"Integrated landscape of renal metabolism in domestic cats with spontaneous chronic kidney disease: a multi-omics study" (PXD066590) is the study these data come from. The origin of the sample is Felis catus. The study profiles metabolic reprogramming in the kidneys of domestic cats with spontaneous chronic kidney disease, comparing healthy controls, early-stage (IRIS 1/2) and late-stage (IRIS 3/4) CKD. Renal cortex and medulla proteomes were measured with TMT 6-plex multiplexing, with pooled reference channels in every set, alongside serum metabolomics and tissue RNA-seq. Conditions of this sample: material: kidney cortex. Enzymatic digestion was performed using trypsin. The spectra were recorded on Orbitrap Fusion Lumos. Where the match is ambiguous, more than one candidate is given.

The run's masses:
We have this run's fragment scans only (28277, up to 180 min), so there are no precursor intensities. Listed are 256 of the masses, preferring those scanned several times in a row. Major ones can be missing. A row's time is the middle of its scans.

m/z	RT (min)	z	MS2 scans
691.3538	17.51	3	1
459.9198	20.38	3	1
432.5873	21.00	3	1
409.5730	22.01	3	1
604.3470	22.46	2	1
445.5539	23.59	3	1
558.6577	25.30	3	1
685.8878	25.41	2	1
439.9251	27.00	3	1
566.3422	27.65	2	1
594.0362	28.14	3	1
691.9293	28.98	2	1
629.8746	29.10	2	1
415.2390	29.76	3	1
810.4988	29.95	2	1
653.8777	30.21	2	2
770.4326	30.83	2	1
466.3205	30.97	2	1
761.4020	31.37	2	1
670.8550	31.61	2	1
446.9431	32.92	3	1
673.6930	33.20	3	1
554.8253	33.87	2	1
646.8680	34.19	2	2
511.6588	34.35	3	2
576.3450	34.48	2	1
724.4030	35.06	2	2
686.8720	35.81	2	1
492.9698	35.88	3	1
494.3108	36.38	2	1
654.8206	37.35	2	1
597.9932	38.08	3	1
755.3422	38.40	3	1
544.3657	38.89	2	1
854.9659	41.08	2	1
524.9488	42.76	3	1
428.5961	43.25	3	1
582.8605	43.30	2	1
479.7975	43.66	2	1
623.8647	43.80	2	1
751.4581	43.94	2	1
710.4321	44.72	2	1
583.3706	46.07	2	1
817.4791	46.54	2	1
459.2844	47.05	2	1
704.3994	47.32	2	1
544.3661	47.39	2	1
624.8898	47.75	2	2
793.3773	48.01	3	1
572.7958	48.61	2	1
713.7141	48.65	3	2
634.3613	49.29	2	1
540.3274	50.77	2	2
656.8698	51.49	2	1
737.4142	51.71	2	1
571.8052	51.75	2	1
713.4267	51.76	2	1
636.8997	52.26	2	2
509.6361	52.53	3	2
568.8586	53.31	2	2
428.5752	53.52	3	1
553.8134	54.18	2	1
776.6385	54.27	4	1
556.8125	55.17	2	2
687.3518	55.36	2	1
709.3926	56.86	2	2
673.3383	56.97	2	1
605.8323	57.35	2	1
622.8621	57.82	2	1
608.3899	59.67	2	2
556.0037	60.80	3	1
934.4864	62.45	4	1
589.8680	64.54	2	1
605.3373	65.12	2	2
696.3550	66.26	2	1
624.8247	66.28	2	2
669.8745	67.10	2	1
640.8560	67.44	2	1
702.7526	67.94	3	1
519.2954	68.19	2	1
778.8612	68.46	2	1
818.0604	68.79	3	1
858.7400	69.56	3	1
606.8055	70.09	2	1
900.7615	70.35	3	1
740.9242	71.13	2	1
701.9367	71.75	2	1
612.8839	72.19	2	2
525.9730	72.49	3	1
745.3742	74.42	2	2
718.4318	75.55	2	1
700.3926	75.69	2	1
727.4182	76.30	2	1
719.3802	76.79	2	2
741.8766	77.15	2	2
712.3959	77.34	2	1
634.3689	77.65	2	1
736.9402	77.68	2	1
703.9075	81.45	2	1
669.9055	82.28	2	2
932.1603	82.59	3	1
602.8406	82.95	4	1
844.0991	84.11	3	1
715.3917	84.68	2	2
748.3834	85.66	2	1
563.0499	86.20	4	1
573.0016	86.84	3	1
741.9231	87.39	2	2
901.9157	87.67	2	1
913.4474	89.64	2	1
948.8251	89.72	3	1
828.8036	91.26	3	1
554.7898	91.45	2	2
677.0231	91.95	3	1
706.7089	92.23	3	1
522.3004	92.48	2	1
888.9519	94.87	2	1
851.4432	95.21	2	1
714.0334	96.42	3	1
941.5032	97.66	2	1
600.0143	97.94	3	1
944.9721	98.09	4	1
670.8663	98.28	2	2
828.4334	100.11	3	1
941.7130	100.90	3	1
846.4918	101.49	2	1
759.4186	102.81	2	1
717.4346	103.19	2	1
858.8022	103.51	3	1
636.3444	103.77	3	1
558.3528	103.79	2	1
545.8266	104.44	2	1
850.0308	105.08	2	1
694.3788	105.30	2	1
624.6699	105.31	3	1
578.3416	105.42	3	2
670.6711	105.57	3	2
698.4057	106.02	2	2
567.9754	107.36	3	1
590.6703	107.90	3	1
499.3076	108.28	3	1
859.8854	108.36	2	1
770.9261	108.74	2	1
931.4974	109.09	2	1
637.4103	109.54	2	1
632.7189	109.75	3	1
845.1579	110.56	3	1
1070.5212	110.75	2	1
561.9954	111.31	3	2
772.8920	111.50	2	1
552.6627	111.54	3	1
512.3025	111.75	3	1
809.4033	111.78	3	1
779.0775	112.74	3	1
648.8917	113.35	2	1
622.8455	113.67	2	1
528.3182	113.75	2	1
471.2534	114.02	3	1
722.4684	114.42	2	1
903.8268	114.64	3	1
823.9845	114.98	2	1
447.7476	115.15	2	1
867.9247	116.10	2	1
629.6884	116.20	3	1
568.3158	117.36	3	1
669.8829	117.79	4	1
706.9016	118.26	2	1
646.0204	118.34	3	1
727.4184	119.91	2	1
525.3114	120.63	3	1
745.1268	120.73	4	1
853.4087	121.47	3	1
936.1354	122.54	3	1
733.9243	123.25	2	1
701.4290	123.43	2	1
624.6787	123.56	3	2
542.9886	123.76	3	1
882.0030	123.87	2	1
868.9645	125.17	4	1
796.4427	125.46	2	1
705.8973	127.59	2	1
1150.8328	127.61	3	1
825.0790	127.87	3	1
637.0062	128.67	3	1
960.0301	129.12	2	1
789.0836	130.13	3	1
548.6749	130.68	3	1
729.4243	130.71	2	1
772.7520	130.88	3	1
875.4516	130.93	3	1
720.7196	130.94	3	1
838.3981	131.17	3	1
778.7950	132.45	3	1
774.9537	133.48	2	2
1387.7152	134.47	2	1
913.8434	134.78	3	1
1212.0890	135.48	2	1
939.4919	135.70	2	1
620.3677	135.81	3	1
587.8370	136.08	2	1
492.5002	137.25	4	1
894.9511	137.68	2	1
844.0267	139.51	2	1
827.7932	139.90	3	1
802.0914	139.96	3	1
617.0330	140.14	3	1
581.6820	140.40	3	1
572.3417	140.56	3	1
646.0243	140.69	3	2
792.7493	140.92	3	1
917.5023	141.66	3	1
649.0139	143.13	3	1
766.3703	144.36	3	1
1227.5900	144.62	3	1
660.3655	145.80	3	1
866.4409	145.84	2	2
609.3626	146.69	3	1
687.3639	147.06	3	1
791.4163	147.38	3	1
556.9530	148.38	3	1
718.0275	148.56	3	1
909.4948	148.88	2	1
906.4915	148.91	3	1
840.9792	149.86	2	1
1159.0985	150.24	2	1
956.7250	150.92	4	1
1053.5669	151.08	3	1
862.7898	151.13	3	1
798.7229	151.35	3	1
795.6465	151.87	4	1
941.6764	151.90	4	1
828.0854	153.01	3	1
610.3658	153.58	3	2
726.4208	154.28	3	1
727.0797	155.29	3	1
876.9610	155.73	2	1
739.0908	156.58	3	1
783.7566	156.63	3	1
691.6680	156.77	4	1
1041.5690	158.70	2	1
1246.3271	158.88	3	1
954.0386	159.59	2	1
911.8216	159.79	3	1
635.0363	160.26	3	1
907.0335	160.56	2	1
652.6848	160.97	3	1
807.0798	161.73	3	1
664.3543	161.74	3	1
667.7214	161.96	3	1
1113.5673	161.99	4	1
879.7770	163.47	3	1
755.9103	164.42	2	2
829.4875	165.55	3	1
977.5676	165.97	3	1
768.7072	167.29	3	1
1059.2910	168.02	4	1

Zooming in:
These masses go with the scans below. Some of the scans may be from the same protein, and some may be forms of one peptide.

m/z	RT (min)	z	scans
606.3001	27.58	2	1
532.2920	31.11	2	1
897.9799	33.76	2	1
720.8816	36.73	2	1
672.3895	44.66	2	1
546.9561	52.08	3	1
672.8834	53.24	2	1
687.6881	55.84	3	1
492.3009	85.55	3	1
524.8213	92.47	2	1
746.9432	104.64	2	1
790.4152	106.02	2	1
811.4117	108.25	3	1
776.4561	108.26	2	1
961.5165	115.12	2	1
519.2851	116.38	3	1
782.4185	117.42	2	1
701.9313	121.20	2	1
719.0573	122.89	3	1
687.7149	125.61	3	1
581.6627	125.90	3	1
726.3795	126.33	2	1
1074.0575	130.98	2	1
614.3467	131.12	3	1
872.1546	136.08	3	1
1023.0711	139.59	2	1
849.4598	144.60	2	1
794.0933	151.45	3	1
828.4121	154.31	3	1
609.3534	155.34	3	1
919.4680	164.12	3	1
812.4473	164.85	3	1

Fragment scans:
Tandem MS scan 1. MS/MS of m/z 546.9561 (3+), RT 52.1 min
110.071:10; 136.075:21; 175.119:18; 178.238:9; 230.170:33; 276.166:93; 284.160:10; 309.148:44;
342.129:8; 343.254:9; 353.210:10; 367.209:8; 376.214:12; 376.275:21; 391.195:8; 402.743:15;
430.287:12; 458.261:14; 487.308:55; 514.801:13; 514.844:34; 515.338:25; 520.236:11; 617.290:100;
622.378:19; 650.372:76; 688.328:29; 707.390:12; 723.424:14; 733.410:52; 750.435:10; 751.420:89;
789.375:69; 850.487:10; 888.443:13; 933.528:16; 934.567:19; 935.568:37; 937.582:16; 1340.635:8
Fragment assignments: 136.075 (imm. Y), 175.119 (y1), 230.170 (whole tag), 276.166 (y2), 309.148 (y5²⁺), 342.129 (int. PED), 391.195 (y3), 430.287 (b2), 487.308 (b3), 520.236 (y4), 617.290 (y5), 622.378 (a4), 650.372 (b4), 688.328 (y6), 723.424 (a5), 733.410 (b5-H2O), 751.420 (b5), 789.375 (y7), 850.487 (b6), 888.443 (y8), 933.528 (b7-H2O)
Peptide candidates:
* [+229.1629]-TVGYTVTAPEDTR, near certain
Protein: Phosphomannomutase (PMM2, A0ABI7WP65)

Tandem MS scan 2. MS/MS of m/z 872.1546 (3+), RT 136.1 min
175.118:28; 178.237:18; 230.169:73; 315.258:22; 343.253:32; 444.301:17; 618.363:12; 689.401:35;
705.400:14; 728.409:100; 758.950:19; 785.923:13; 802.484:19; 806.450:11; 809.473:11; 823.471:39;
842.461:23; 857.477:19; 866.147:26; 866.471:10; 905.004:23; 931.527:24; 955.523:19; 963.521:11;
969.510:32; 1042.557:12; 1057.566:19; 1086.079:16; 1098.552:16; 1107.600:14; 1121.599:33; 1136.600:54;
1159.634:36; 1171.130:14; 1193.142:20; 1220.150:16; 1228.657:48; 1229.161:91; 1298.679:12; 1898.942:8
Fragment assignments: 175.118 (y1), 230.169 (whole tag), 315.258 (a1), 343.253 (b1), 444.301 (b2), 618.363 (b4), 689.401 (b5), 705.400 (y6), 728.409 (y10²⁺), 758.950 (b10²⁺), 785.923 (y11²⁺), 802.484 (b6), 806.450 (y7), 823.471 (b11²⁺), 842.461 (y12²⁺), 866.147 (precursor-H2O³⁺), 866.471 (precursor-NH3³⁺), 905.004 (b12²⁺), 931.527 (b7), 955.523 (b13²⁺), 963.521 (y14²⁺), 969.510 (y8), 1042.557 (y16²⁺), 1057.566 (b15²⁺), 1086.079 (y17²⁺), 1098.552 (y9), 1121.599 (b16²⁺), 1136.600 (y18²⁺), 1159.634 (b9), 1171.130 (b17²⁺)
Peptide candidates:
* [+229.1629]-LTSSALELDK[+229.1629]EYTFGQVVR, near certain
Protein: Sushi domain-containing protein (CFH, A0ABI7ZF47)

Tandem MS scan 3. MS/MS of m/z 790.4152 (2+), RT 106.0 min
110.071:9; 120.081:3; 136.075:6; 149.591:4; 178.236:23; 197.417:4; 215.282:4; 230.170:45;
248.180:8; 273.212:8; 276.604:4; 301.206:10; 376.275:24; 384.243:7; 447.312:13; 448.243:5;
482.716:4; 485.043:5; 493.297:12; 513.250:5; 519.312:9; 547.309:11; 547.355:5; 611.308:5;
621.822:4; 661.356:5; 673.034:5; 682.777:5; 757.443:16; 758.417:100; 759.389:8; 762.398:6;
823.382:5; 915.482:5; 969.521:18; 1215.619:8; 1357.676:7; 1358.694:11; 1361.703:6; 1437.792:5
Fragment assignments: 120.081 (imm. F), 136.075 (imm. Y), 230.170 (whole tag), 273.212 (a1), 301.206 (b1), 376.275 (y1), 384.243 (b2-CH4SO), 447.312 (y2), 448.243 (b2), 547.309 (b3-CH4SO), 611.308 (b3), 757.443 (y4), 758.417 (precursor-CH4SO²⁺), 759.389 (b5-CH4SO), 823.382 (b5), 969.521 (y6), 1215.619 (y8-CH4SO)
Peptide candidates:
* [+229.1629]-AM[+15.9949]YPDYFAK[+229.1629], near certain
Protein: NADH dehydrogenase [ubiquinone] 1 beta subcomplex subunit 9 (NDUFB9, A0ABI7YNV7)

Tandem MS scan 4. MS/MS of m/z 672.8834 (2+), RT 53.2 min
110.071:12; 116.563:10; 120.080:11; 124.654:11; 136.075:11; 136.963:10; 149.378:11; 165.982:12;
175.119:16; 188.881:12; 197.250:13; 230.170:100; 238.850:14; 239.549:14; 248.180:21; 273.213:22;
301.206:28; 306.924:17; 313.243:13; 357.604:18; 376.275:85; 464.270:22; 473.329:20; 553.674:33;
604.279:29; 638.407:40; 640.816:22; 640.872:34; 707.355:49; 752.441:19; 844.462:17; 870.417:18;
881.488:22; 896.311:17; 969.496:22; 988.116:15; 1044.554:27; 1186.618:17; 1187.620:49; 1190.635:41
Fragment assignments: 136.075 (imm. Y), 230.170 (whole tag), 273.213 (a1), 301.206 (b1), 376.275 (y1), 464.270 (b2), 638.407 (y3), 707.355 (b4), 870.417 (b5), 881.488 (y5), 1044.554 (y6)
Peptide candidates:
* [+229.1629]-AYQN[+0.9840]YVK[+229.1629], likely
* [+229.1629]-AYQ[+0.9840]NYVK[+229.1629], long shot
Same sequence; the site is what is uncertain.
Protein: Neprilysin (MME, A0ABI7WS94)

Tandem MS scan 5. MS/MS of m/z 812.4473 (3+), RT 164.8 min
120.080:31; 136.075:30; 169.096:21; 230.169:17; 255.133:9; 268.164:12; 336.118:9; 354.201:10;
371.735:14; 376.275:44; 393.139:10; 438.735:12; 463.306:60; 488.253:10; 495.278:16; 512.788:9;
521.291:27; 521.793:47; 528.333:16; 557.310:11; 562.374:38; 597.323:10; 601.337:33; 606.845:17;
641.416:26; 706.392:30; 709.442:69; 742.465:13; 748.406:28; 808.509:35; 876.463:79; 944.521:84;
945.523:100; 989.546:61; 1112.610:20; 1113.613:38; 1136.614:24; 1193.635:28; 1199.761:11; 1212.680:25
Fragment assignments: 120.080 (imm. F), 136.075 (imm. Y), 230.169 (whole tag), 336.118 (int. YGD), 376.275 (y1), 393.139 (int. GYGD), 463.306 (y2), 488.253 (b2), 562.374 (y3), 601.337 (b3), 709.442 (y4), 748.406 (b4), 808.509 (y5), 876.463 (b5), 989.546 (b6), 1136.614 (b7), 1193.635 (b8)
Peptide candidates:
* [+229.1629]-EELFQLFGYGDVVFVSK[+229.1629], near certain
Protein: Carbohydrate kinase PfkB domain-containing protein (KHK, A0ABI7XFM4)

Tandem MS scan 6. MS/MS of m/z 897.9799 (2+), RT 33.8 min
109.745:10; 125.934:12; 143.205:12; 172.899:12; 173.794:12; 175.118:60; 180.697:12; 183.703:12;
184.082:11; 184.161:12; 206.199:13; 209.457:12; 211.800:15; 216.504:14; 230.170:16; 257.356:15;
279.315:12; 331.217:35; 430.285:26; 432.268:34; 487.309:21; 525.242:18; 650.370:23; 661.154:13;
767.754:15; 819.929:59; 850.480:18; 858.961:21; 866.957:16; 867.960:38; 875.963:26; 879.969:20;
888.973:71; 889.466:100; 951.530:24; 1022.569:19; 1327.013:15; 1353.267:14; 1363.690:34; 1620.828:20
Relative to scan 1, the neutral mass is about 156.10 Da heavier. Shared peaks include scan 1's b2, b3, b4, b6 and y1. Shifted by that mass: scan 1's y2 to 432.268 (y3 here).
Fragment assignments: 175.118 (y1), 230.170 (whole tag), 331.217 (b1), 430.285 (b2), 432.268 (y3), 487.309 (b3), 650.370 (b4), 850.480 (b6), 888.973 (precursor-H2O²⁺), 889.466 (precursor-NH3²⁺), 951.530 (b7), 1022.569 (b8), 1363.690 (b11), 1620.828 (b13)
Peptide candidates:
* [+229.1629]-TVGYTVTAPEDTRR, near certain
Protein: Phosphomannomutase (PMM2, A0ABI7WP65)

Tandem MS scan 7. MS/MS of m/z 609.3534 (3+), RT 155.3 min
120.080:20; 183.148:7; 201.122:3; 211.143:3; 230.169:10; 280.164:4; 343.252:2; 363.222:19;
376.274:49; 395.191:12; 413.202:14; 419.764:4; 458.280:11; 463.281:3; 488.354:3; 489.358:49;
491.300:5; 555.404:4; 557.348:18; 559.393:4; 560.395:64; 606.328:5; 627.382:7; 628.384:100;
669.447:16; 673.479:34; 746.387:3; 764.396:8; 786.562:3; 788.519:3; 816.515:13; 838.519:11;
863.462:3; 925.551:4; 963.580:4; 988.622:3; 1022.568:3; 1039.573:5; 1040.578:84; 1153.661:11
Fragment assignments: 120.080 (imm. F), 230.169 (whole tag), 376.274 (y1), 491.300 (y2), 555.404 (b3), 606.328 (y3), 669.447 (b4), 746.387 (y5-H2O), 764.396 (y5), 788.519 (a5), 816.515 (b5), 863.462 (y6), 963.580 (b6)
Peptide candidates:
* [+229.1629]-VILNFFVGTDDK[+229.1629], near certain
Protein: Neprilysin (MME, A0ABI7WS94)
Another precursor seems to contribute: [+229.1629]-LDVAPISDIIAIK[+229.1629] [z=3] - 458.280 (b2), 489.358 (y2), 557.348 (b3), 560.395 (y3), 628.384 (b4), 673.479 (y4), 786.562 (y5), 838.519 (b6), 925.551 (b7), 988.622 (y7), 1040.578 (b8), 1153.661 (b9)

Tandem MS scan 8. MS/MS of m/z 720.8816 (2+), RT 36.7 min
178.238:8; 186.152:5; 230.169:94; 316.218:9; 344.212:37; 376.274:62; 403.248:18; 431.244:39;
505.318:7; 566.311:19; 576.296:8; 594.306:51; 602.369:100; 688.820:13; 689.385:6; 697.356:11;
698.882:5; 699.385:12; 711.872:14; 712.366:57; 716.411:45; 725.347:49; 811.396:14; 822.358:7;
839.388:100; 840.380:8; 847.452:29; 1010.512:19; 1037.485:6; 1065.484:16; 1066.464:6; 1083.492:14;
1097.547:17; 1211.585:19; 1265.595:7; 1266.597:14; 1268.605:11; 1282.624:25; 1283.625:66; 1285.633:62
Fragment assignments: 230.169 (whole tag), 316.218 (a1), 344.212 (b1), 376.274 (y1), 403.248 (a2), 431.244 (b2), 505.318 (y2), 566.311 (a3), 576.296 (b3-H2O), 594.306 (b3), 602.369 (y3), 697.356 (a4), 699.385 (y4-NH3), 711.872 (precursor-H2O²⁺), 712.366 (precursor-NH3²⁺), 716.411 (y4), 725.347 (b4), 811.396 (a5), 822.358 (b5-NH3), 839.388 (b5), 847.452 (y5), 1010.512 (y6), 1037.485 (a7), 1065.484 (b7), 1097.547 (y7)
Peptide candidates:
* [+229.1629]-NSYMNPEK[+229.1629], near certain
Protein: Neprilysin (MME, A0ABI7WS94)

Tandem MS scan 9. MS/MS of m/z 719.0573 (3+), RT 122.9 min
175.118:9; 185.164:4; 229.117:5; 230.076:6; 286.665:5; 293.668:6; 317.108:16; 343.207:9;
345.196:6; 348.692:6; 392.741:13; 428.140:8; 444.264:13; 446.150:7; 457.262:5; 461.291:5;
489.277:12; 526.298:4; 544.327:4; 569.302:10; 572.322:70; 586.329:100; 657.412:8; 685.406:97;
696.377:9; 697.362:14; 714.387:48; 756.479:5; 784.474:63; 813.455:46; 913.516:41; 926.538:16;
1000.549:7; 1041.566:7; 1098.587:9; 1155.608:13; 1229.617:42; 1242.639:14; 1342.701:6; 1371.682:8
Fragment assignments: none made
Peptide candidates: unknown

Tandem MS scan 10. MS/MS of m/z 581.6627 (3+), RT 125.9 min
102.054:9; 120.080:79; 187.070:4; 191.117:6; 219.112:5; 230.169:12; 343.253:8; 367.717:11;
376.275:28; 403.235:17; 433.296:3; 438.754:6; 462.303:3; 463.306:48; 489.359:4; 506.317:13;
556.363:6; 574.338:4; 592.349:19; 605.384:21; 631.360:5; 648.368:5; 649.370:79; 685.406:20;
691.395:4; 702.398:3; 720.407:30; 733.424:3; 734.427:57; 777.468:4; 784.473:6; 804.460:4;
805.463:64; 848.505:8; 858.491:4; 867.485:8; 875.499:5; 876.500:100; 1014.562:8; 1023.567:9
Fragment assignments: 102.054 (imm. E), 120.080 (imm. F), 187.070 (int. GE), 191.117 (int. AF-CO), 219.112 (int. AF), 230.169 (whole tag), 343.253 (b1), 376.275 (y1), 463.306 (y2), 506.317 (b2), 574.338 (y3-H2O), 592.349 (y3), 605.384 (b3), 631.360 (y4-H2O), 649.370 (y4), 702.398 (y5-H2O), 720.407 (y5), 734.427 (b4), 777.468 (a5), 805.463 (b5), 848.505 (a6), 858.491 (b6-H2O), 876.500 (b6), 1023.567 (b7)
Peptide candidates:
* [+229.1629]-LYVEAAFAGESK[+229.1629], near certain
Protein: Neprilysin (MME, A0ABI7WS94)

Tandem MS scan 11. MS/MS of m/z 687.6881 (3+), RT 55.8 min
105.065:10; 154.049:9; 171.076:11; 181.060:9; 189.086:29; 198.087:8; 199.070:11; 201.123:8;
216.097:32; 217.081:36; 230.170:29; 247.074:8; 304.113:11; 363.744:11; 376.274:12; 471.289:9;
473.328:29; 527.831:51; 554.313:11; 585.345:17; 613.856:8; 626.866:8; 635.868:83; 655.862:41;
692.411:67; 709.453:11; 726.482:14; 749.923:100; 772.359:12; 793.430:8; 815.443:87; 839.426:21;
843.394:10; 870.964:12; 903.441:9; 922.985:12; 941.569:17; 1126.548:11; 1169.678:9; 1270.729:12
Fragment assignments: 189.086 (a2), 198.087 (int. SQ-H2O), 199.070 (b2-H2O), 216.097 (int. SQ), 217.081 (b2), 230.170 (whole tag), 247.074 (int. MD), 304.113 (b3), 363.744 (y4²⁺), 376.274 (y1), 471.289 (y6²⁺), 473.328 (y2), 527.831 (y7²⁺), 585.345 (y8²⁺), 626.866 (y9-H2O²⁺), 635.868 (y9²⁺), 692.411 (y10²⁺), 709.453 (y4-NH3), 726.482 (y4), 749.923 (y11²⁺), 815.443 (y12²⁺), 843.394 (b15²⁺), 870.964 (y13-NH3²⁺), 922.985 (y14²⁺), 941.569 (y6), 1169.678 (y8), 1270.729 (y9)
Peptide candidates:
* SESQMDITDINTPRPK[+229.1629], near certain
Protein: Neprilysin (MME, A0ABI7WS94)

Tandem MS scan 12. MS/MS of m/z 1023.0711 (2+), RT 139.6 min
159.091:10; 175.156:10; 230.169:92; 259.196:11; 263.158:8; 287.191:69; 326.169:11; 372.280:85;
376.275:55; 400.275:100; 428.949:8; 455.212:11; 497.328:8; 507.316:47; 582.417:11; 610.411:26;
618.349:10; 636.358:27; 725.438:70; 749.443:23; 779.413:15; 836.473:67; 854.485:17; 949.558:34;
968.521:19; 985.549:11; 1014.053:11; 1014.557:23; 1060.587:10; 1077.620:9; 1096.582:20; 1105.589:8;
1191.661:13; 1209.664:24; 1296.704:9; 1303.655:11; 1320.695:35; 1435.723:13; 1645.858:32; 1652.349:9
Fragment assignments: 230.169 (whole tag), 259.196 (a1), 287.191 (b1), 326.169 (int. PID), 372.280 (a2), 376.275 (y1), 400.275 (b2), 455.212 (int. PIDE), 497.328 (b3), 507.316 (y2), 582.417 (a4), 610.411 (b4), 618.349 (y3-H2O), 636.358 (y3), 725.438 (b5), 749.443 (y4), 836.473 (y5), 854.485 (b6), 949.558 (y6), 968.521 (b7), 1014.557 (precursor-NH3²⁺), 1060.587 (y7-NH3), 1077.620 (y7), 1096.582 (b8), 1191.661 (y8), 1209.664 (b9), 1296.704 (b10), 1320.695 (y9), 1435.723 (y10), 1645.858 (y12)
Peptide candidates:
* [+229.1629]-GLPIDENQLSLEMK[+229.1629], near certain
Protein: Neprilysin (MME, A0ABI7WS94)

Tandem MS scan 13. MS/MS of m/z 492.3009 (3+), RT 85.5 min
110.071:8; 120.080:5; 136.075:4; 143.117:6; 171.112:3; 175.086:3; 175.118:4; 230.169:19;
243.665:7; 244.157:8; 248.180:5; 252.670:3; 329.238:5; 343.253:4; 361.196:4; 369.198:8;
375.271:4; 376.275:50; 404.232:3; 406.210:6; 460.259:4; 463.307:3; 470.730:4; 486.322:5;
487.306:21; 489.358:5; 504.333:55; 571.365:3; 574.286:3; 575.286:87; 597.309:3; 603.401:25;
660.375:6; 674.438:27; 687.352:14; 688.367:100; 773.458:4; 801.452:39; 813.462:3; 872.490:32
Fragment assignments: 143.117 (int. AV-CO), 171.112 (int. AV), 230.169 (whole tag), 244.157 (y2-NH3²⁺), 252.670 (y2²⁺), 376.275 (y1), 460.259 (b2), 486.322 (y2-H2O), 487.306 (y2-NH3), 504.333 (y2), 575.286 (b3), 603.401 (y3), 660.375 (a4), 674.438 (y4), 688.367 (b4), 773.458 (a5), 801.452 (b5), 872.490 (b6)
Peptide candidates:
* [+229.1629]-TEDIIAVQK[+229.1629], near certain
Protein: Neprilysin (MME, A0ABI7WS94)

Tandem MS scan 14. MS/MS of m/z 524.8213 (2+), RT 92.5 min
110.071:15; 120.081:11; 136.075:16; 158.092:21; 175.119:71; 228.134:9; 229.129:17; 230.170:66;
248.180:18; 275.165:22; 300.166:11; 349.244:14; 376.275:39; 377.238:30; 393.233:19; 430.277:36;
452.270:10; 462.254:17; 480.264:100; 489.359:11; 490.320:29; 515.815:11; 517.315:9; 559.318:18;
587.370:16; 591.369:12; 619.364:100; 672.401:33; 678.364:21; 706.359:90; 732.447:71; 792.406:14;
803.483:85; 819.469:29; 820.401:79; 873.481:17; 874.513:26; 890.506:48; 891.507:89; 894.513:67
Fragment assignments: 120.081 (imm. F), 158.092 (y1-NH3), 175.119 (y1), 229.129 (y2-NH3), 230.170 (whole tag), 300.166 (y3-NH3), 349.244 (a1), 377.238 (b1), 430.277 (y4), 490.320 (b2), 515.815 (precursor-H2O²⁺), 559.318 (y5), 591.369 (a3), 619.364 (b3), 672.401 (y6), 732.447 (b4), 803.483 (b5), 874.513 (b6)
Peptide candidates:
* [+229.1629]-FIEIAAR, near certain
Protein: Uncharacterized protein (HNRNPU, A0ABI7WLZ7)

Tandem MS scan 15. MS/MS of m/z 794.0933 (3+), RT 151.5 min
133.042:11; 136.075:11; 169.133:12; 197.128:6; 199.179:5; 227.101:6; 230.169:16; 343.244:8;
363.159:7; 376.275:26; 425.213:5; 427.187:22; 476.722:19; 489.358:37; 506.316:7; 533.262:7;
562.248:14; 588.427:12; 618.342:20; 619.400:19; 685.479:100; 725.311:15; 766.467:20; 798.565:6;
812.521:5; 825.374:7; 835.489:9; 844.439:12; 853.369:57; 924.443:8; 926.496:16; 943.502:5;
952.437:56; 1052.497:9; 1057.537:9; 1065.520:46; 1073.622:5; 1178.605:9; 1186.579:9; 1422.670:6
Fragment assignments: 133.042 (imm. C(cam)), 136.075 (imm. Y), 169.133 (int. PV-CO), 197.128 (int. PV), 230.169 (whole tag), 343.244 (y4²⁺), 376.275 (y1), 489.358 (y2), 562.248 (b3), 588.427 (y3), 685.479 (y4), 725.311 (b4), 798.565 (y5), 825.374 (a5), 853.369 (b5), 924.443 (a6), 952.437 (b6), 1065.520 (b7), 1073.622 (y7), 1178.605 (b8), 1422.670 (b10)
Peptide candidates:
* [+229.1629]-GDC[+57.0215]YQVLIEDC[+57.0215]IPVLK[+229.1629], near certain
Protein: PABS domain-containing protein (SMS, A0ABI7VXD0)

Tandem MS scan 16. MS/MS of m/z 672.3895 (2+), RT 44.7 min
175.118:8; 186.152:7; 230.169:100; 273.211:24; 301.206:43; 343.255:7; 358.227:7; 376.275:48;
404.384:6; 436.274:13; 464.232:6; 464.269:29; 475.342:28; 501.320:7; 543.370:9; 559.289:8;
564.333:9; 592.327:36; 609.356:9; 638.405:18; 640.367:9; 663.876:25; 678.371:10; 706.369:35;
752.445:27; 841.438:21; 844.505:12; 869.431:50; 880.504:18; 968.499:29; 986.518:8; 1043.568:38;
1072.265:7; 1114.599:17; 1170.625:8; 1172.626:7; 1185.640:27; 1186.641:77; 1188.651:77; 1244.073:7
Fragment assignments: 230.169 (whole tag), 273.211 (a1), 301.206 (b1), 376.275 (y1), 436.274 (a2), 464.269 (b2), 475.342 (y2), 564.333 (a3), 592.327 (b3), 638.405 (y3), 663.876 (precursor-NH3²⁺), 678.371 (a4), 706.369 (b4), 752.445 (y4), 841.438 (a5), 869.431 (b5), 880.504 (y5), 968.499 (b6), 1043.568 (y6)
Peptide candidates:
* [+229.1629]-AYQNYVK[+229.1629], near certain
Protein: Neprilysin (MME, A0ABI7WS94)

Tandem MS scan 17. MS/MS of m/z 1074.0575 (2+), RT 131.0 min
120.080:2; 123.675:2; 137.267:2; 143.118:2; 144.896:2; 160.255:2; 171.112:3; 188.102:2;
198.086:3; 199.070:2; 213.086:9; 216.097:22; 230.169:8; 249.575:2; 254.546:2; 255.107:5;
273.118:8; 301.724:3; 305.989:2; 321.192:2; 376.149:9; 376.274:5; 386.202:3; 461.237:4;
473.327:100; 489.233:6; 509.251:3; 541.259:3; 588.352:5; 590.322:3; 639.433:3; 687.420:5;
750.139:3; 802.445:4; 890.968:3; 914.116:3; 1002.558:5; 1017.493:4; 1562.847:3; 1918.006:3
Fragment assignments: 143.118 (int. GI-CO), 171.112 (int. GI), 188.102 (a2), 198.086 (b2-H2O), 199.070 (b2-NH3), 213.086 (int. PD), 216.097 (b2), 230.169 (whole tag), 255.107 (b3-H2O), 273.118 (b3), 376.149 (int. PDY), 376.274 (y1), 386.202 (b4), 473.327 (y2), 489.233 (int. PDYL), 588.352 (y3), 687.420 (y4), 802.445 (y5), 1002.558 (y7)
Peptide candidates:
* NTGIEAPDYLATVDVDPK[+229.1629], near certain
Protein: Methanethiol oxidase (SELENBP1, A0ABI7Z859)

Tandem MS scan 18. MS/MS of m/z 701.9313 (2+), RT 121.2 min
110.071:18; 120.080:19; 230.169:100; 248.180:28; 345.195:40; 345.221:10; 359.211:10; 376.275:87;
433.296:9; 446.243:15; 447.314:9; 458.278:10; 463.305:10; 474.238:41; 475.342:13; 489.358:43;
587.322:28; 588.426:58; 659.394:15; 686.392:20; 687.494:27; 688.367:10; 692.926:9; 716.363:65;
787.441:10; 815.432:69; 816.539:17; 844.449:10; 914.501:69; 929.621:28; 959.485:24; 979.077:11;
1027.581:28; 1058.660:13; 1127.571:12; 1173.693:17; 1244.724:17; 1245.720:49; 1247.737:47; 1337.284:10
Fragment assignments: 230.169 (whole tag), 345.195 (b1), 376.275 (y1), 446.243 (a2), 474.238 (b2), 489.358 (y2), 587.322 (b3), 588.426 (y3), 687.494 (y4), 688.367 (a4), 692.926 (precursor-H2O²⁺), 716.363 (b4), 787.441 (a5), 815.432 (b5), 816.539 (y5), 914.501 (b6), 929.621 (y6), 1027.581 (b7), 1058.660 (y7)
Peptide candidates:
* [+229.1629]-DELEVVLK[+229.1629], near certain
Protein: Neprilysin (MME, A0ABI7WS94)

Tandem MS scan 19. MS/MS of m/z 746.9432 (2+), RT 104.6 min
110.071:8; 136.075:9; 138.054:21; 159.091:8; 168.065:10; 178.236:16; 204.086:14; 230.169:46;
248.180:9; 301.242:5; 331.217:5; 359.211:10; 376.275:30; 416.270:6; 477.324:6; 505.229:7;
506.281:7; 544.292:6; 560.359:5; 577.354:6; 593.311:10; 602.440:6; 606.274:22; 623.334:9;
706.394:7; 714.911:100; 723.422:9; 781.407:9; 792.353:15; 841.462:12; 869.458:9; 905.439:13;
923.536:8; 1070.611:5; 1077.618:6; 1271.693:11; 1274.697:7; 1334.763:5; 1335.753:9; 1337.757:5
Fragment assignments: none made
Peptide candidates: no reliable match

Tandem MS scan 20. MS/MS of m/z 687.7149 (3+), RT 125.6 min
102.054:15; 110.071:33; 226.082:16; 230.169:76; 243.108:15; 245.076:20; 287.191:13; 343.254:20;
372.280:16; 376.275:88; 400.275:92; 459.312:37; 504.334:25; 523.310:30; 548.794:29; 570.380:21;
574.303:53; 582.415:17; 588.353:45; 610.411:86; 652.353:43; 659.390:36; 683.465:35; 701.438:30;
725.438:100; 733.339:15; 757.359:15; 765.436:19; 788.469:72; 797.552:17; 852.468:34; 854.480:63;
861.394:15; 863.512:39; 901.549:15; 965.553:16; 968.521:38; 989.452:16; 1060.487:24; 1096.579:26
Compared with scan 12, the neutral mass is about 16.00 Da heavier. Recurring here: that scan's b1, b2, b4, b5, b6, b7, b8 and y1. Shifted by that mass: that scan's y2 to 523.310, y3 to 652.353, y4 to 765.436, y5 to 852.468, y6 to 965.553.
Fragment assignments: 102.054 (imm. E), 230.169 (whole tag), 243.108 (int. NQ), 245.076 (int. DE), 287.191 (b1), 372.280 (a2), 376.275 (y1), 400.275 (b2), 459.312 (y2-CH4SO), 523.310 (y2), 582.415 (a4), 588.353 (y3-CH4SO), 610.411 (b4), 652.353 (y3), 701.438 (y4-CH4SO), 725.438 (b5), 765.436 (y4), 788.469 (y5-CH4SO), 852.468 (y5), 854.480 (b6), 901.549 (y6-CH4SO), 965.553 (y6), 968.521 (b7), 1096.579 (b8)
Peptide candidates:
* [+229.1629]-GLPIDENQLSLEM[+15.9949]K[+229.1629], near certain
Protein: Neprilysin (MME, A0ABI7WS94)

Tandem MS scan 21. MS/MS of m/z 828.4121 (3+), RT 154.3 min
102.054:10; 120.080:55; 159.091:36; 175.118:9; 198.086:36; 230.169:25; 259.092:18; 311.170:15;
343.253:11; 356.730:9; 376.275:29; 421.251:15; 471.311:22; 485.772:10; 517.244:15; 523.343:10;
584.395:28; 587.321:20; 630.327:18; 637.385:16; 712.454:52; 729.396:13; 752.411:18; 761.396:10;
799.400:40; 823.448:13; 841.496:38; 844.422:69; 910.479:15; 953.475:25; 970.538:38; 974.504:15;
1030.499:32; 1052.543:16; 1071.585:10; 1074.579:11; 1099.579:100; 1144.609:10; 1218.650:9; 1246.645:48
Fragment assignments: 120.080 (imm. F), 159.091 (imm. W), 230.169 (whole tag), 376.275 (y1), 517.244 (b3), 523.343 (y2), 630.327 (b4), 637.385 (y3), 729.396 (b5), 752.411 (y4), 823.448 (y5), 844.422 (b6), 910.479 (y6), 1030.499 (b7)
Peptide candidates:
* [+229.1629]-DGDLVDWWTQQSAN[+0.9840]NFK[+229.1629], near certain
Protein: Neprilysin (MME, A0ABI7WS94)

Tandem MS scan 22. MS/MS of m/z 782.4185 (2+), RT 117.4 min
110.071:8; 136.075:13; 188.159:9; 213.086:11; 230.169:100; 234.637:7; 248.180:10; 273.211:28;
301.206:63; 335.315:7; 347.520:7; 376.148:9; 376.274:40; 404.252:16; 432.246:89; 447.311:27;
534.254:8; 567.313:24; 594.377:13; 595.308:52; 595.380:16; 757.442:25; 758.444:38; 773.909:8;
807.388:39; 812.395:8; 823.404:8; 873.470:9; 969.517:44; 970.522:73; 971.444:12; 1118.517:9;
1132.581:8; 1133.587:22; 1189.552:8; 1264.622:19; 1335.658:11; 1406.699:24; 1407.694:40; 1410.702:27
Relative to scan 3, the neutral mass is about 15.99 Da lighter. Shared peaks include scan 3's b1, y1, y2, y4 and y6. Moved by the same mass: scan 3's b2 to 432.246, b3 to 595.308, b5 to 807.388.
Fragment assignments: 136.075 (imm. Y), 213.086 (int. PD), 230.169 (whole tag), 273.211 (a1), 301.206 (b1), 376.148 (int. YPD), 376.274 (y1), 404.252 (a2), 432.246 (b2), 447.311 (y2), 567.313 (a3), 594.377 (y3), 595.308 (b3), 757.442 (y4), 807.388 (b5), 969.517 (y6), 1132.581 (y7)
Peptide candidates:
* [+229.1629]-AMYPDYFAK[+229.1629], near certain
Protein: NADH dehydrogenase [ubiquinone] 1 beta subcomplex subunit 9 (NDUFB9, A0ABI7YNV7)

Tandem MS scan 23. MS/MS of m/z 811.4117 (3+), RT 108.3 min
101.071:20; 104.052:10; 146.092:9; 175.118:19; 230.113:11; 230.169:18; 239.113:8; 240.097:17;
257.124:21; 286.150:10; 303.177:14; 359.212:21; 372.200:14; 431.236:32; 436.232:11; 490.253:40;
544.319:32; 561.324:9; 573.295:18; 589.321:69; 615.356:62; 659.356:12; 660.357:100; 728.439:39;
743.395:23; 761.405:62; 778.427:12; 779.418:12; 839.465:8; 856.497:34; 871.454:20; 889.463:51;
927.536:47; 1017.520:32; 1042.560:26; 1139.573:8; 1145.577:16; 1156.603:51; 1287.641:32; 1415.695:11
Fragment assignments: 101.071 (imm. Q), 104.052 (imm. M), 175.118 (y1), 230.113 (int. TQ), 230.169 (whole tag), 257.124 (int. QQ), 286.150 (y2-NH3), 303.177 (y2), 359.212 (b1), 431.236 (y3), 490.253 (b2), 544.319 (y4), 561.324 (a3), 589.321 (b3), 615.356 (y5), 660.357 (b4), 728.439 (y6), 743.395 (b5-H2O), 761.405 (b5), 839.465 (y7-NH3), 856.497 (y7), 871.454 (b6-H2O), 889.463 (b6), 927.536 (y8), 1017.520 (b7), 1042.560 (y9), 1139.573 (y10-NH3), 1145.577 (b8), 1156.603 (y10), 1287.641 (y11), 1415.695 (y12)
Peptide candidates:
* [+229.1629]-EMVATQQQMNDAQLALQQR, near certain
Protein: NADH dehydrogenase [ubiquinone] 1 beta subcomplex subunit 7 (NDUFB7, A0ABI8AS26)

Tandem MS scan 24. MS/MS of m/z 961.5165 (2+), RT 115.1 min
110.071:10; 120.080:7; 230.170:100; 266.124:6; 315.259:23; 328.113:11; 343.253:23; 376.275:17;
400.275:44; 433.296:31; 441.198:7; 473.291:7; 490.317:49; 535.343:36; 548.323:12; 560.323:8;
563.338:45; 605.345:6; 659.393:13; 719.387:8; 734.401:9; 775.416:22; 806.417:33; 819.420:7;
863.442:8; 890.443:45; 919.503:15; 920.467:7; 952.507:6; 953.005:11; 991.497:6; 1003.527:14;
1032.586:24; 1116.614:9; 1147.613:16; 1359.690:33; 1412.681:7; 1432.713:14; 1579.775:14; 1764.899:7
Fragment assignments: 230.170 (whole tag), 315.259 (a1), 328.113 (int. PDD), 343.253 (b1), 376.275 (y1), 400.275 (b2), 441.198 (int. PDDI), 473.291 (y2-NH3), 490.317 (y2), 535.343 (a3), 563.338 (b3), 605.345 (y3), 719.387 (y4), 775.416 (b5), 806.417 (y5), 890.443 (b6), 919.503 (y6), 952.507 (precursor-H2O²⁺), 953.005 (precursor-NH3²⁺), 1003.527 (b7), 1032.586 (y7), 1116.614 (b8), 1147.613 (y8), 1359.690 (y10), 1432.713 (b11), 1579.775 (y12)
Peptide candidates:
* [+229.1629]-IGYPDDIISNDNK[+229.1629], near certain
Protein: Neprilysin (MME, A0ABI7WS94)

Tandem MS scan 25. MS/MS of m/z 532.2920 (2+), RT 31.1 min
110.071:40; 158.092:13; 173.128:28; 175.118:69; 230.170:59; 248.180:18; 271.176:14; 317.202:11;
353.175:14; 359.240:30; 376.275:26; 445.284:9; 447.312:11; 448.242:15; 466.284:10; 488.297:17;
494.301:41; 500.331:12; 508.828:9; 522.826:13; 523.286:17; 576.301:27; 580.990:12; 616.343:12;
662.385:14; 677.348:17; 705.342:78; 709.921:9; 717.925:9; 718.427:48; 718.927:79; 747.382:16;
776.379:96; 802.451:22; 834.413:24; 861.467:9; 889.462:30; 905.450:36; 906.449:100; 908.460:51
Fragment assignments: 158.092 (y1-NH3), 175.118 (y1), 230.170 (whole tag), 271.176 (y2-NH3), 317.202 (b1), 359.240 (y3), 448.242 (b2), 523.286 (precursor-H2O²⁺), 576.301 (b3), 616.343 (y5), 677.348 (a4), 705.342 (b4), 747.382 (y6), 776.379 (b5), 861.467 (a6), 889.462 (b6)
Peptide candidates:
* [+229.1629]-SMQEALR, near certain
Protein: Carbohydrate kinase PfkB domain-containing protein (KHK, A0ABI7XFM4)

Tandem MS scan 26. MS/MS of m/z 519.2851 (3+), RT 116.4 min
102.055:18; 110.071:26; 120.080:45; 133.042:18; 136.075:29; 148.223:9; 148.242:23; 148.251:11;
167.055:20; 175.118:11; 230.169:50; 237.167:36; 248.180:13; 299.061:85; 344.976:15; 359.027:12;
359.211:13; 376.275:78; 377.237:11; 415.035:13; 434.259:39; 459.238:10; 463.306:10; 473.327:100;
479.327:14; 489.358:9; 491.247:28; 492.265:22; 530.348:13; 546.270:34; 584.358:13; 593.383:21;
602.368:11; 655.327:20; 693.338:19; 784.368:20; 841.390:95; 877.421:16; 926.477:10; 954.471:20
Fragment assignments: 102.055 (imm. E), 120.080 (imm. F), 136.075 (imm. Y), 230.169 (whole tag), 237.167 (y2²⁺), 376.275 (y1), 377.237 (b1), 473.327 (y2), 492.265 (b2), 584.358 (y3-H2O), 602.368 (y3), 655.327 (b3), 784.368 (b4), 841.390 (b5), 926.477 (a6), 954.471 (b6)
Peptide candidates:
* [+229.1629]-FDYEGLEPK[+229.1629], near certain
Protein: Phosphoglucomutase 5 (PGM5, A0ABI7ZEQ0)

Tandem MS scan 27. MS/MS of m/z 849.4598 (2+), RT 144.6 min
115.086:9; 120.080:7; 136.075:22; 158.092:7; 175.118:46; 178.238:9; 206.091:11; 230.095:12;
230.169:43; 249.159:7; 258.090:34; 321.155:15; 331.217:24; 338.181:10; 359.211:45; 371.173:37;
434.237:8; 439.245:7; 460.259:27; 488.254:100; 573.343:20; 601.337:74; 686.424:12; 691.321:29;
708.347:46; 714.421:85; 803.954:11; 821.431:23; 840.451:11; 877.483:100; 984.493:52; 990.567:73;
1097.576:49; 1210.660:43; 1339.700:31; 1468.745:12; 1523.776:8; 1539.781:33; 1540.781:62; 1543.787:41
Fragment assignments: 136.075 (imm. Y), 158.092 (y1-NH3), 175.118 (y1), 230.095 (int. PC[+57.0215]-CO), 230.169 (whole tag), 258.090 (int. PC[+57.0215]), 321.155 (y2-NH3), 331.217 (a1), 338.181 (y2), 359.211 (b1), 371.173 (int. LPC[+57.0215]), 434.237 (y3-NH3), 460.259 (a2), 488.254 (b2), 573.343 (a3), 601.337 (b3), 686.424 (a4), 691.321 (y5-NH3), 708.347 (y5), 714.421 (b4), 821.431 (y6), 840.451 (precursor-H2O²⁺), 877.483 (b5), 984.493 (y7), 990.567 (b6), 1097.576 (y8), 1210.660 (y9), 1339.700 (y10)
Peptide candidates:
* [+229.1629]-EEIIYLPC[+57.0215]IYR, near certain
Protein: Methanethiol oxidase (SELENBP1, A0ABI7Z859)

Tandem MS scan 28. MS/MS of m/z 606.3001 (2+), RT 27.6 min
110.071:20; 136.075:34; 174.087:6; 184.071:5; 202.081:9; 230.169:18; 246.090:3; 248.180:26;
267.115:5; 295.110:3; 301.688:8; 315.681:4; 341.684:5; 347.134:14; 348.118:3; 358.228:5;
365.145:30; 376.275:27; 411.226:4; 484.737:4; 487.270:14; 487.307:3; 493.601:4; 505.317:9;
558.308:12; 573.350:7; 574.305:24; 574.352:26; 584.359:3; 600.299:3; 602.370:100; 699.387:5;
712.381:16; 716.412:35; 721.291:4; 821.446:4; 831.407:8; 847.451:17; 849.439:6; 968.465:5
Relative to scan 8, the neutral mass is about 229.16 Da lighter. Shared peaks include scan 8's y1, y2, y3, y4 and y5. Moved by the same mass: scan 8's b2 to 202.081, b3 to 365.145.
Fragment assignments: 136.075 (imm. Y), 174.087 (a2), 184.071 (b2-H2O), 202.081 (b2), 230.169 (whole tag), 246.090 (int. MN), 267.115 (int. YM-CO), 295.110 (int. YM), 347.134 (b3-H2O), 348.118 (b3-NH3), 365.145 (b3), 376.275 (y1), 487.307 (y2-H2O), 505.317 (y2), 584.359 (y3-H2O), 602.370 (y3), 699.387 (y4-NH3), 716.412 (y4), 847.451 (y5)
Peptide candidates:
* NSYMNPEK[+229.1629], near certain
Protein: Neprilysin (MME, A0ABI7WS94)

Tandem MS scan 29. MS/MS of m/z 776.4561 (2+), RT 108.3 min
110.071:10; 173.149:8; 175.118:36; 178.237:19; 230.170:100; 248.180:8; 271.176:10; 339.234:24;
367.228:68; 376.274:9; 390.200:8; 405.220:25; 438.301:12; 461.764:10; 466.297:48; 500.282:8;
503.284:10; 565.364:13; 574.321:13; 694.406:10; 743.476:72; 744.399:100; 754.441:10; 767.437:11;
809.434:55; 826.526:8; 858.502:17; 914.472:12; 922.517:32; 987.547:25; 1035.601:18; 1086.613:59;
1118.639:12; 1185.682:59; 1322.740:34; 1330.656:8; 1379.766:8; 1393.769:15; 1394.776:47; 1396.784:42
Fragment assignments: 110.071 (imm. H), 175.118 (y1), 230.170 (whole tag), 271.176 (y2-NH3), 339.234 (a1), 367.228 (b1), 405.220 (b5²⁺), 438.301 (a2), 461.764 (b6²⁺), 466.297 (b2), 500.282 (y4-NH3), 565.364 (b3), 694.406 (b4), 743.476 (y6), 809.434 (b5), 858.502 (y7), 922.517 (b6), 987.547 (y8), 1035.601 (b7), 1086.613 (y9), 1118.639 (b8-H2O), 1185.682 (y10)
Peptide candidates:
* [+229.1629]-HVVEDLITQIR, near certain
Protein: Neprilysin (MME, A0ABI7WS94)

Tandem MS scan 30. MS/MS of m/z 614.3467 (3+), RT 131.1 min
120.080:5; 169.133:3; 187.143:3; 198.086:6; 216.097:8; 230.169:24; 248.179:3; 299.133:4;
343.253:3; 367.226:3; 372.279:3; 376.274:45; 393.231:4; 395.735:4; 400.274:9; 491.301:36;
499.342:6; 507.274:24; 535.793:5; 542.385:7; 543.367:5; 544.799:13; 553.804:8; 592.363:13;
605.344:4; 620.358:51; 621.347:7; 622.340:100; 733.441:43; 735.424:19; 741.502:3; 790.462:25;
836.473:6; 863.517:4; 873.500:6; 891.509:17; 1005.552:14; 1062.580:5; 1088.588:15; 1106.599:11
Fragment assignments: 198.086 (int. TN-H2O), 216.097 (int. TN), 230.169 (whole tag), 376.274 (y1), 393.231 (b1), 491.301 (y2), 507.274 (b2), 592.363 (a3), 620.358 (b3), 622.340 (y3), 733.441 (b4), 735.424 (y4), 790.462 (b5), 836.473 (y5), 863.517 (a6), 873.500 (b6-H2O), 891.509 (b6), 1005.552 (b7), 1088.588 (b8-H2O), 1106.599 (b8)
Peptide candidates:
* [+229.1629]-YNILGTNTIMDK[+229.1629], near certain
Protein: Uncharacterized protein (HNRNPU, A0ABI7WLZ7)

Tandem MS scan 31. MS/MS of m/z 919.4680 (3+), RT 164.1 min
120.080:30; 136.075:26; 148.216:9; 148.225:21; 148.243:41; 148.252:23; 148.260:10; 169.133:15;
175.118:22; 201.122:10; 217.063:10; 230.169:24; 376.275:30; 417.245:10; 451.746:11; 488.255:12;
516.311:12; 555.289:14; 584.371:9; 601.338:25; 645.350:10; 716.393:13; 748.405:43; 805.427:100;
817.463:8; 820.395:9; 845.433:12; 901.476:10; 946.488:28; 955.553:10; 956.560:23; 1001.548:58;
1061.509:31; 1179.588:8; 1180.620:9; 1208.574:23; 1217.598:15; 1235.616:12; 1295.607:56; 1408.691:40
Fragment assignments: 120.080 (imm. F), 175.118 (y1), 201.122 (int. SI), 230.169 (whole tag), 417.245 (y3), 488.255 (b2), 516.311 (y4), 601.338 (b3), 645.350 (y5), 716.393 (y6), 748.405 (b4), 805.427 (b5), 845.433 (y7), 946.488 (y8), 1001.548 (b7), 1061.509 (y9), 1208.574 (y10), 1217.598 (b9-H2O), 1235.616 (b9), 1295.607 (y11), 1408.691 (y12)
Peptide candidates:
* [+229.1629]-EEIFGPVM[+15.9949]SILSFDTEAEVLER, near certain
Protein: Aldehyde dehydrogenase domain-containing protein (ALDH9A1, A0ABI7W1M2)

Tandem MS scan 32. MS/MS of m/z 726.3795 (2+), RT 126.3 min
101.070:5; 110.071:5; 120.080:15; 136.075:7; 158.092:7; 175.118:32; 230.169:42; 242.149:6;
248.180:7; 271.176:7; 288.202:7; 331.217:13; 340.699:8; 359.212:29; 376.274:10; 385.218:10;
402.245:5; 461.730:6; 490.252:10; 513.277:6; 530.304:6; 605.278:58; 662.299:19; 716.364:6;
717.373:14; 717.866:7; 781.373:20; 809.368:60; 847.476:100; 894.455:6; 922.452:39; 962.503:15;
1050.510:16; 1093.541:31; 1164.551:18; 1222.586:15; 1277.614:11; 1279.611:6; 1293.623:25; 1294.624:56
Fragment assignments: 101.070 (imm. Q), 120.080 (imm. F), 158.092 (y1-NH3), 175.118 (y1), 230.169 (whole tag), 242.149 (int. LQ), 271.176 (y2-NH3), 288.202 (y2), 331.217 (a1), 359.212 (b1), 385.218 (y3-NH3), 402.245 (y3), 490.252 (b2), 513.277 (y4-NH3), 530.304 (y4), 605.278 (b3), 662.299 (b4), 717.373 (precursor-H2O²⁺), 717.866 (precursor-NH3²⁺), 781.373 (a5), 809.368 (b5), 847.476 (y7), 894.455 (a6), 922.452 (b6), 962.503 (y8), 1050.510 (b7), 1093.541 (y9), 1164.551 (b8)
Peptide candidates:
* [+229.1629]-EMDGFLQNLR, near certain
Protein: Phosphomannomutase (PMM2, A0ABI7WP65)

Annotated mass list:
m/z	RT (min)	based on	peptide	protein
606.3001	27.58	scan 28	NSYMNPEK[+229.1629]	MME
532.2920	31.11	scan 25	[+229.1629]-SMQEALR	KHK
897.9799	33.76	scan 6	[+229.1629]-TVGYTVTAPEDTRR	PMM2
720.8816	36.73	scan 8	[+229.1629]-NSYMNPEK[+229.1629]	MME
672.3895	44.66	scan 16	[+229.1629]-AYQNYVK[+229.1629]	MME
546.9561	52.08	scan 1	[+229.1629]-TVGYTVTAPEDTR	PMM2
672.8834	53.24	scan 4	[+229.1629]-AYQN[+0.9840]YVK[+229.1629] (site uncertain)	MME
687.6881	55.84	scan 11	SESQMDITDINTPRPK[+229.1629]	MME
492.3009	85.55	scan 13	[+229.1629]-TEDIIAVQK[+229.1629]	MME
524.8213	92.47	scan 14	[+229.1629]-FIEIAAR	HNRNPU
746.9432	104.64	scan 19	not assigned	-
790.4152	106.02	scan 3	[+229.1629]-AM[+15.9949]YPDYFAK[+229.1629]	NDUFB9
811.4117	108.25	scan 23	[+229.1629]-EMVATQQQMNDAQLALQQR	NDUFB7
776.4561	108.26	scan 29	[+229.1629]-HVVEDLITQIR	MME
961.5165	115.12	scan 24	[+229.1629]-IGYPDDIISNDNK[+229.1629]	MME
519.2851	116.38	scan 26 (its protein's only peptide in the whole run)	[+229.1629]-FDYEGLEPK[+229.1629]	PGM5 (rests on one peptide)
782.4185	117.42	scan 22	[+229.1629]-AMYPDYFAK[+229.1629]	NDUFB9
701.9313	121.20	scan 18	[+229.1629]-DELEVVLK[+229.1629]	MME
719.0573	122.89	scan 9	not assigned	-
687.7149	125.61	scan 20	[+229.1629]-GLPIDENQLSLEM[+15.9949]K[+229.1629]	MME
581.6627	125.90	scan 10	[+229.1629]-LYVEAAFAGESK[+229.1629]	MME
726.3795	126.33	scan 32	[+229.1629]-EMDGFLQNLR	PMM2
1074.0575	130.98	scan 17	NTGIEAPDYLATVDVDPK[+229.1629]	SELENBP1
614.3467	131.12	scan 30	[+229.1629]-YNILGTNTIMDK[+229.1629]	HNRNPU
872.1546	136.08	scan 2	[+229.1629]-LTSSALELDK[+229.1629]EYTFGQVVR	CFH
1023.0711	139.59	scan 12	[+229.1629]-GLPIDENQLSLEMK[+229.1629]	MME
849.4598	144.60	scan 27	[+229.1629]-EEIIYLPC[+57.0215]IYR	SELENBP1
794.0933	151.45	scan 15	[+229.1629]-GDC[+57.0215]YQVLIEDC[+57.0215]IPVLK[+229.1629]	SMS
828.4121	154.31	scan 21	[+229.1629]-DGDLVDWWTQQSAN[+0.9840]NFK[+229.1629]	MME
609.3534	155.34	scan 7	[+229.1629]-VILNFFVGTDDK[+229.1629]	MME
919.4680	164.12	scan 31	[+229.1629]-EEIFGPVM[+15.9949]SILSFDTEAEVLER	ALDH9A1
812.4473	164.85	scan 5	[+229.1629]-EELFQLFGYGDVVFVSK[+229.1629]	KHK

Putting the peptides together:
- Scans 1, 6 and 32: 3 peptides of Phosphomannomutase (PMM2, A0ABI7WP65). These scans cover residues 27-36 and 226-239 of its 246 residues.
- Scans 4, 7, 8, 10, 11, 12, 13, 16, 18, 20, 21, 24, 28 and 29: 11 peptides of Neprilysin (MME, A0ABI7WS94). These scans cover residues 4-19, 111-118, 126-134, 198-209, 260-273, 425-447, 479-491, 599-615, 660-666 and 737-744 of its 749 residues.
- Scans 5 and 25: 2 peptides of Carbohydrate kinase PfkB domain-containing protein (KHK, A0ABI7XFM4). These scans cover residues 222-238 and 318-324 of its 343 residues.
- Scans 14 and 30: 2 peptides of Uncharacterized protein (HNRNPU, A0ABI7WLZ7). These scans cover residues 506-517 and 547-553 of its 814 residues.
- Scans 17 and 27: 2 peptides of Methanethiol oxidase (SELENBP1, A0ABI7Z859). These scans cover residues 33-61 of its 481 residues.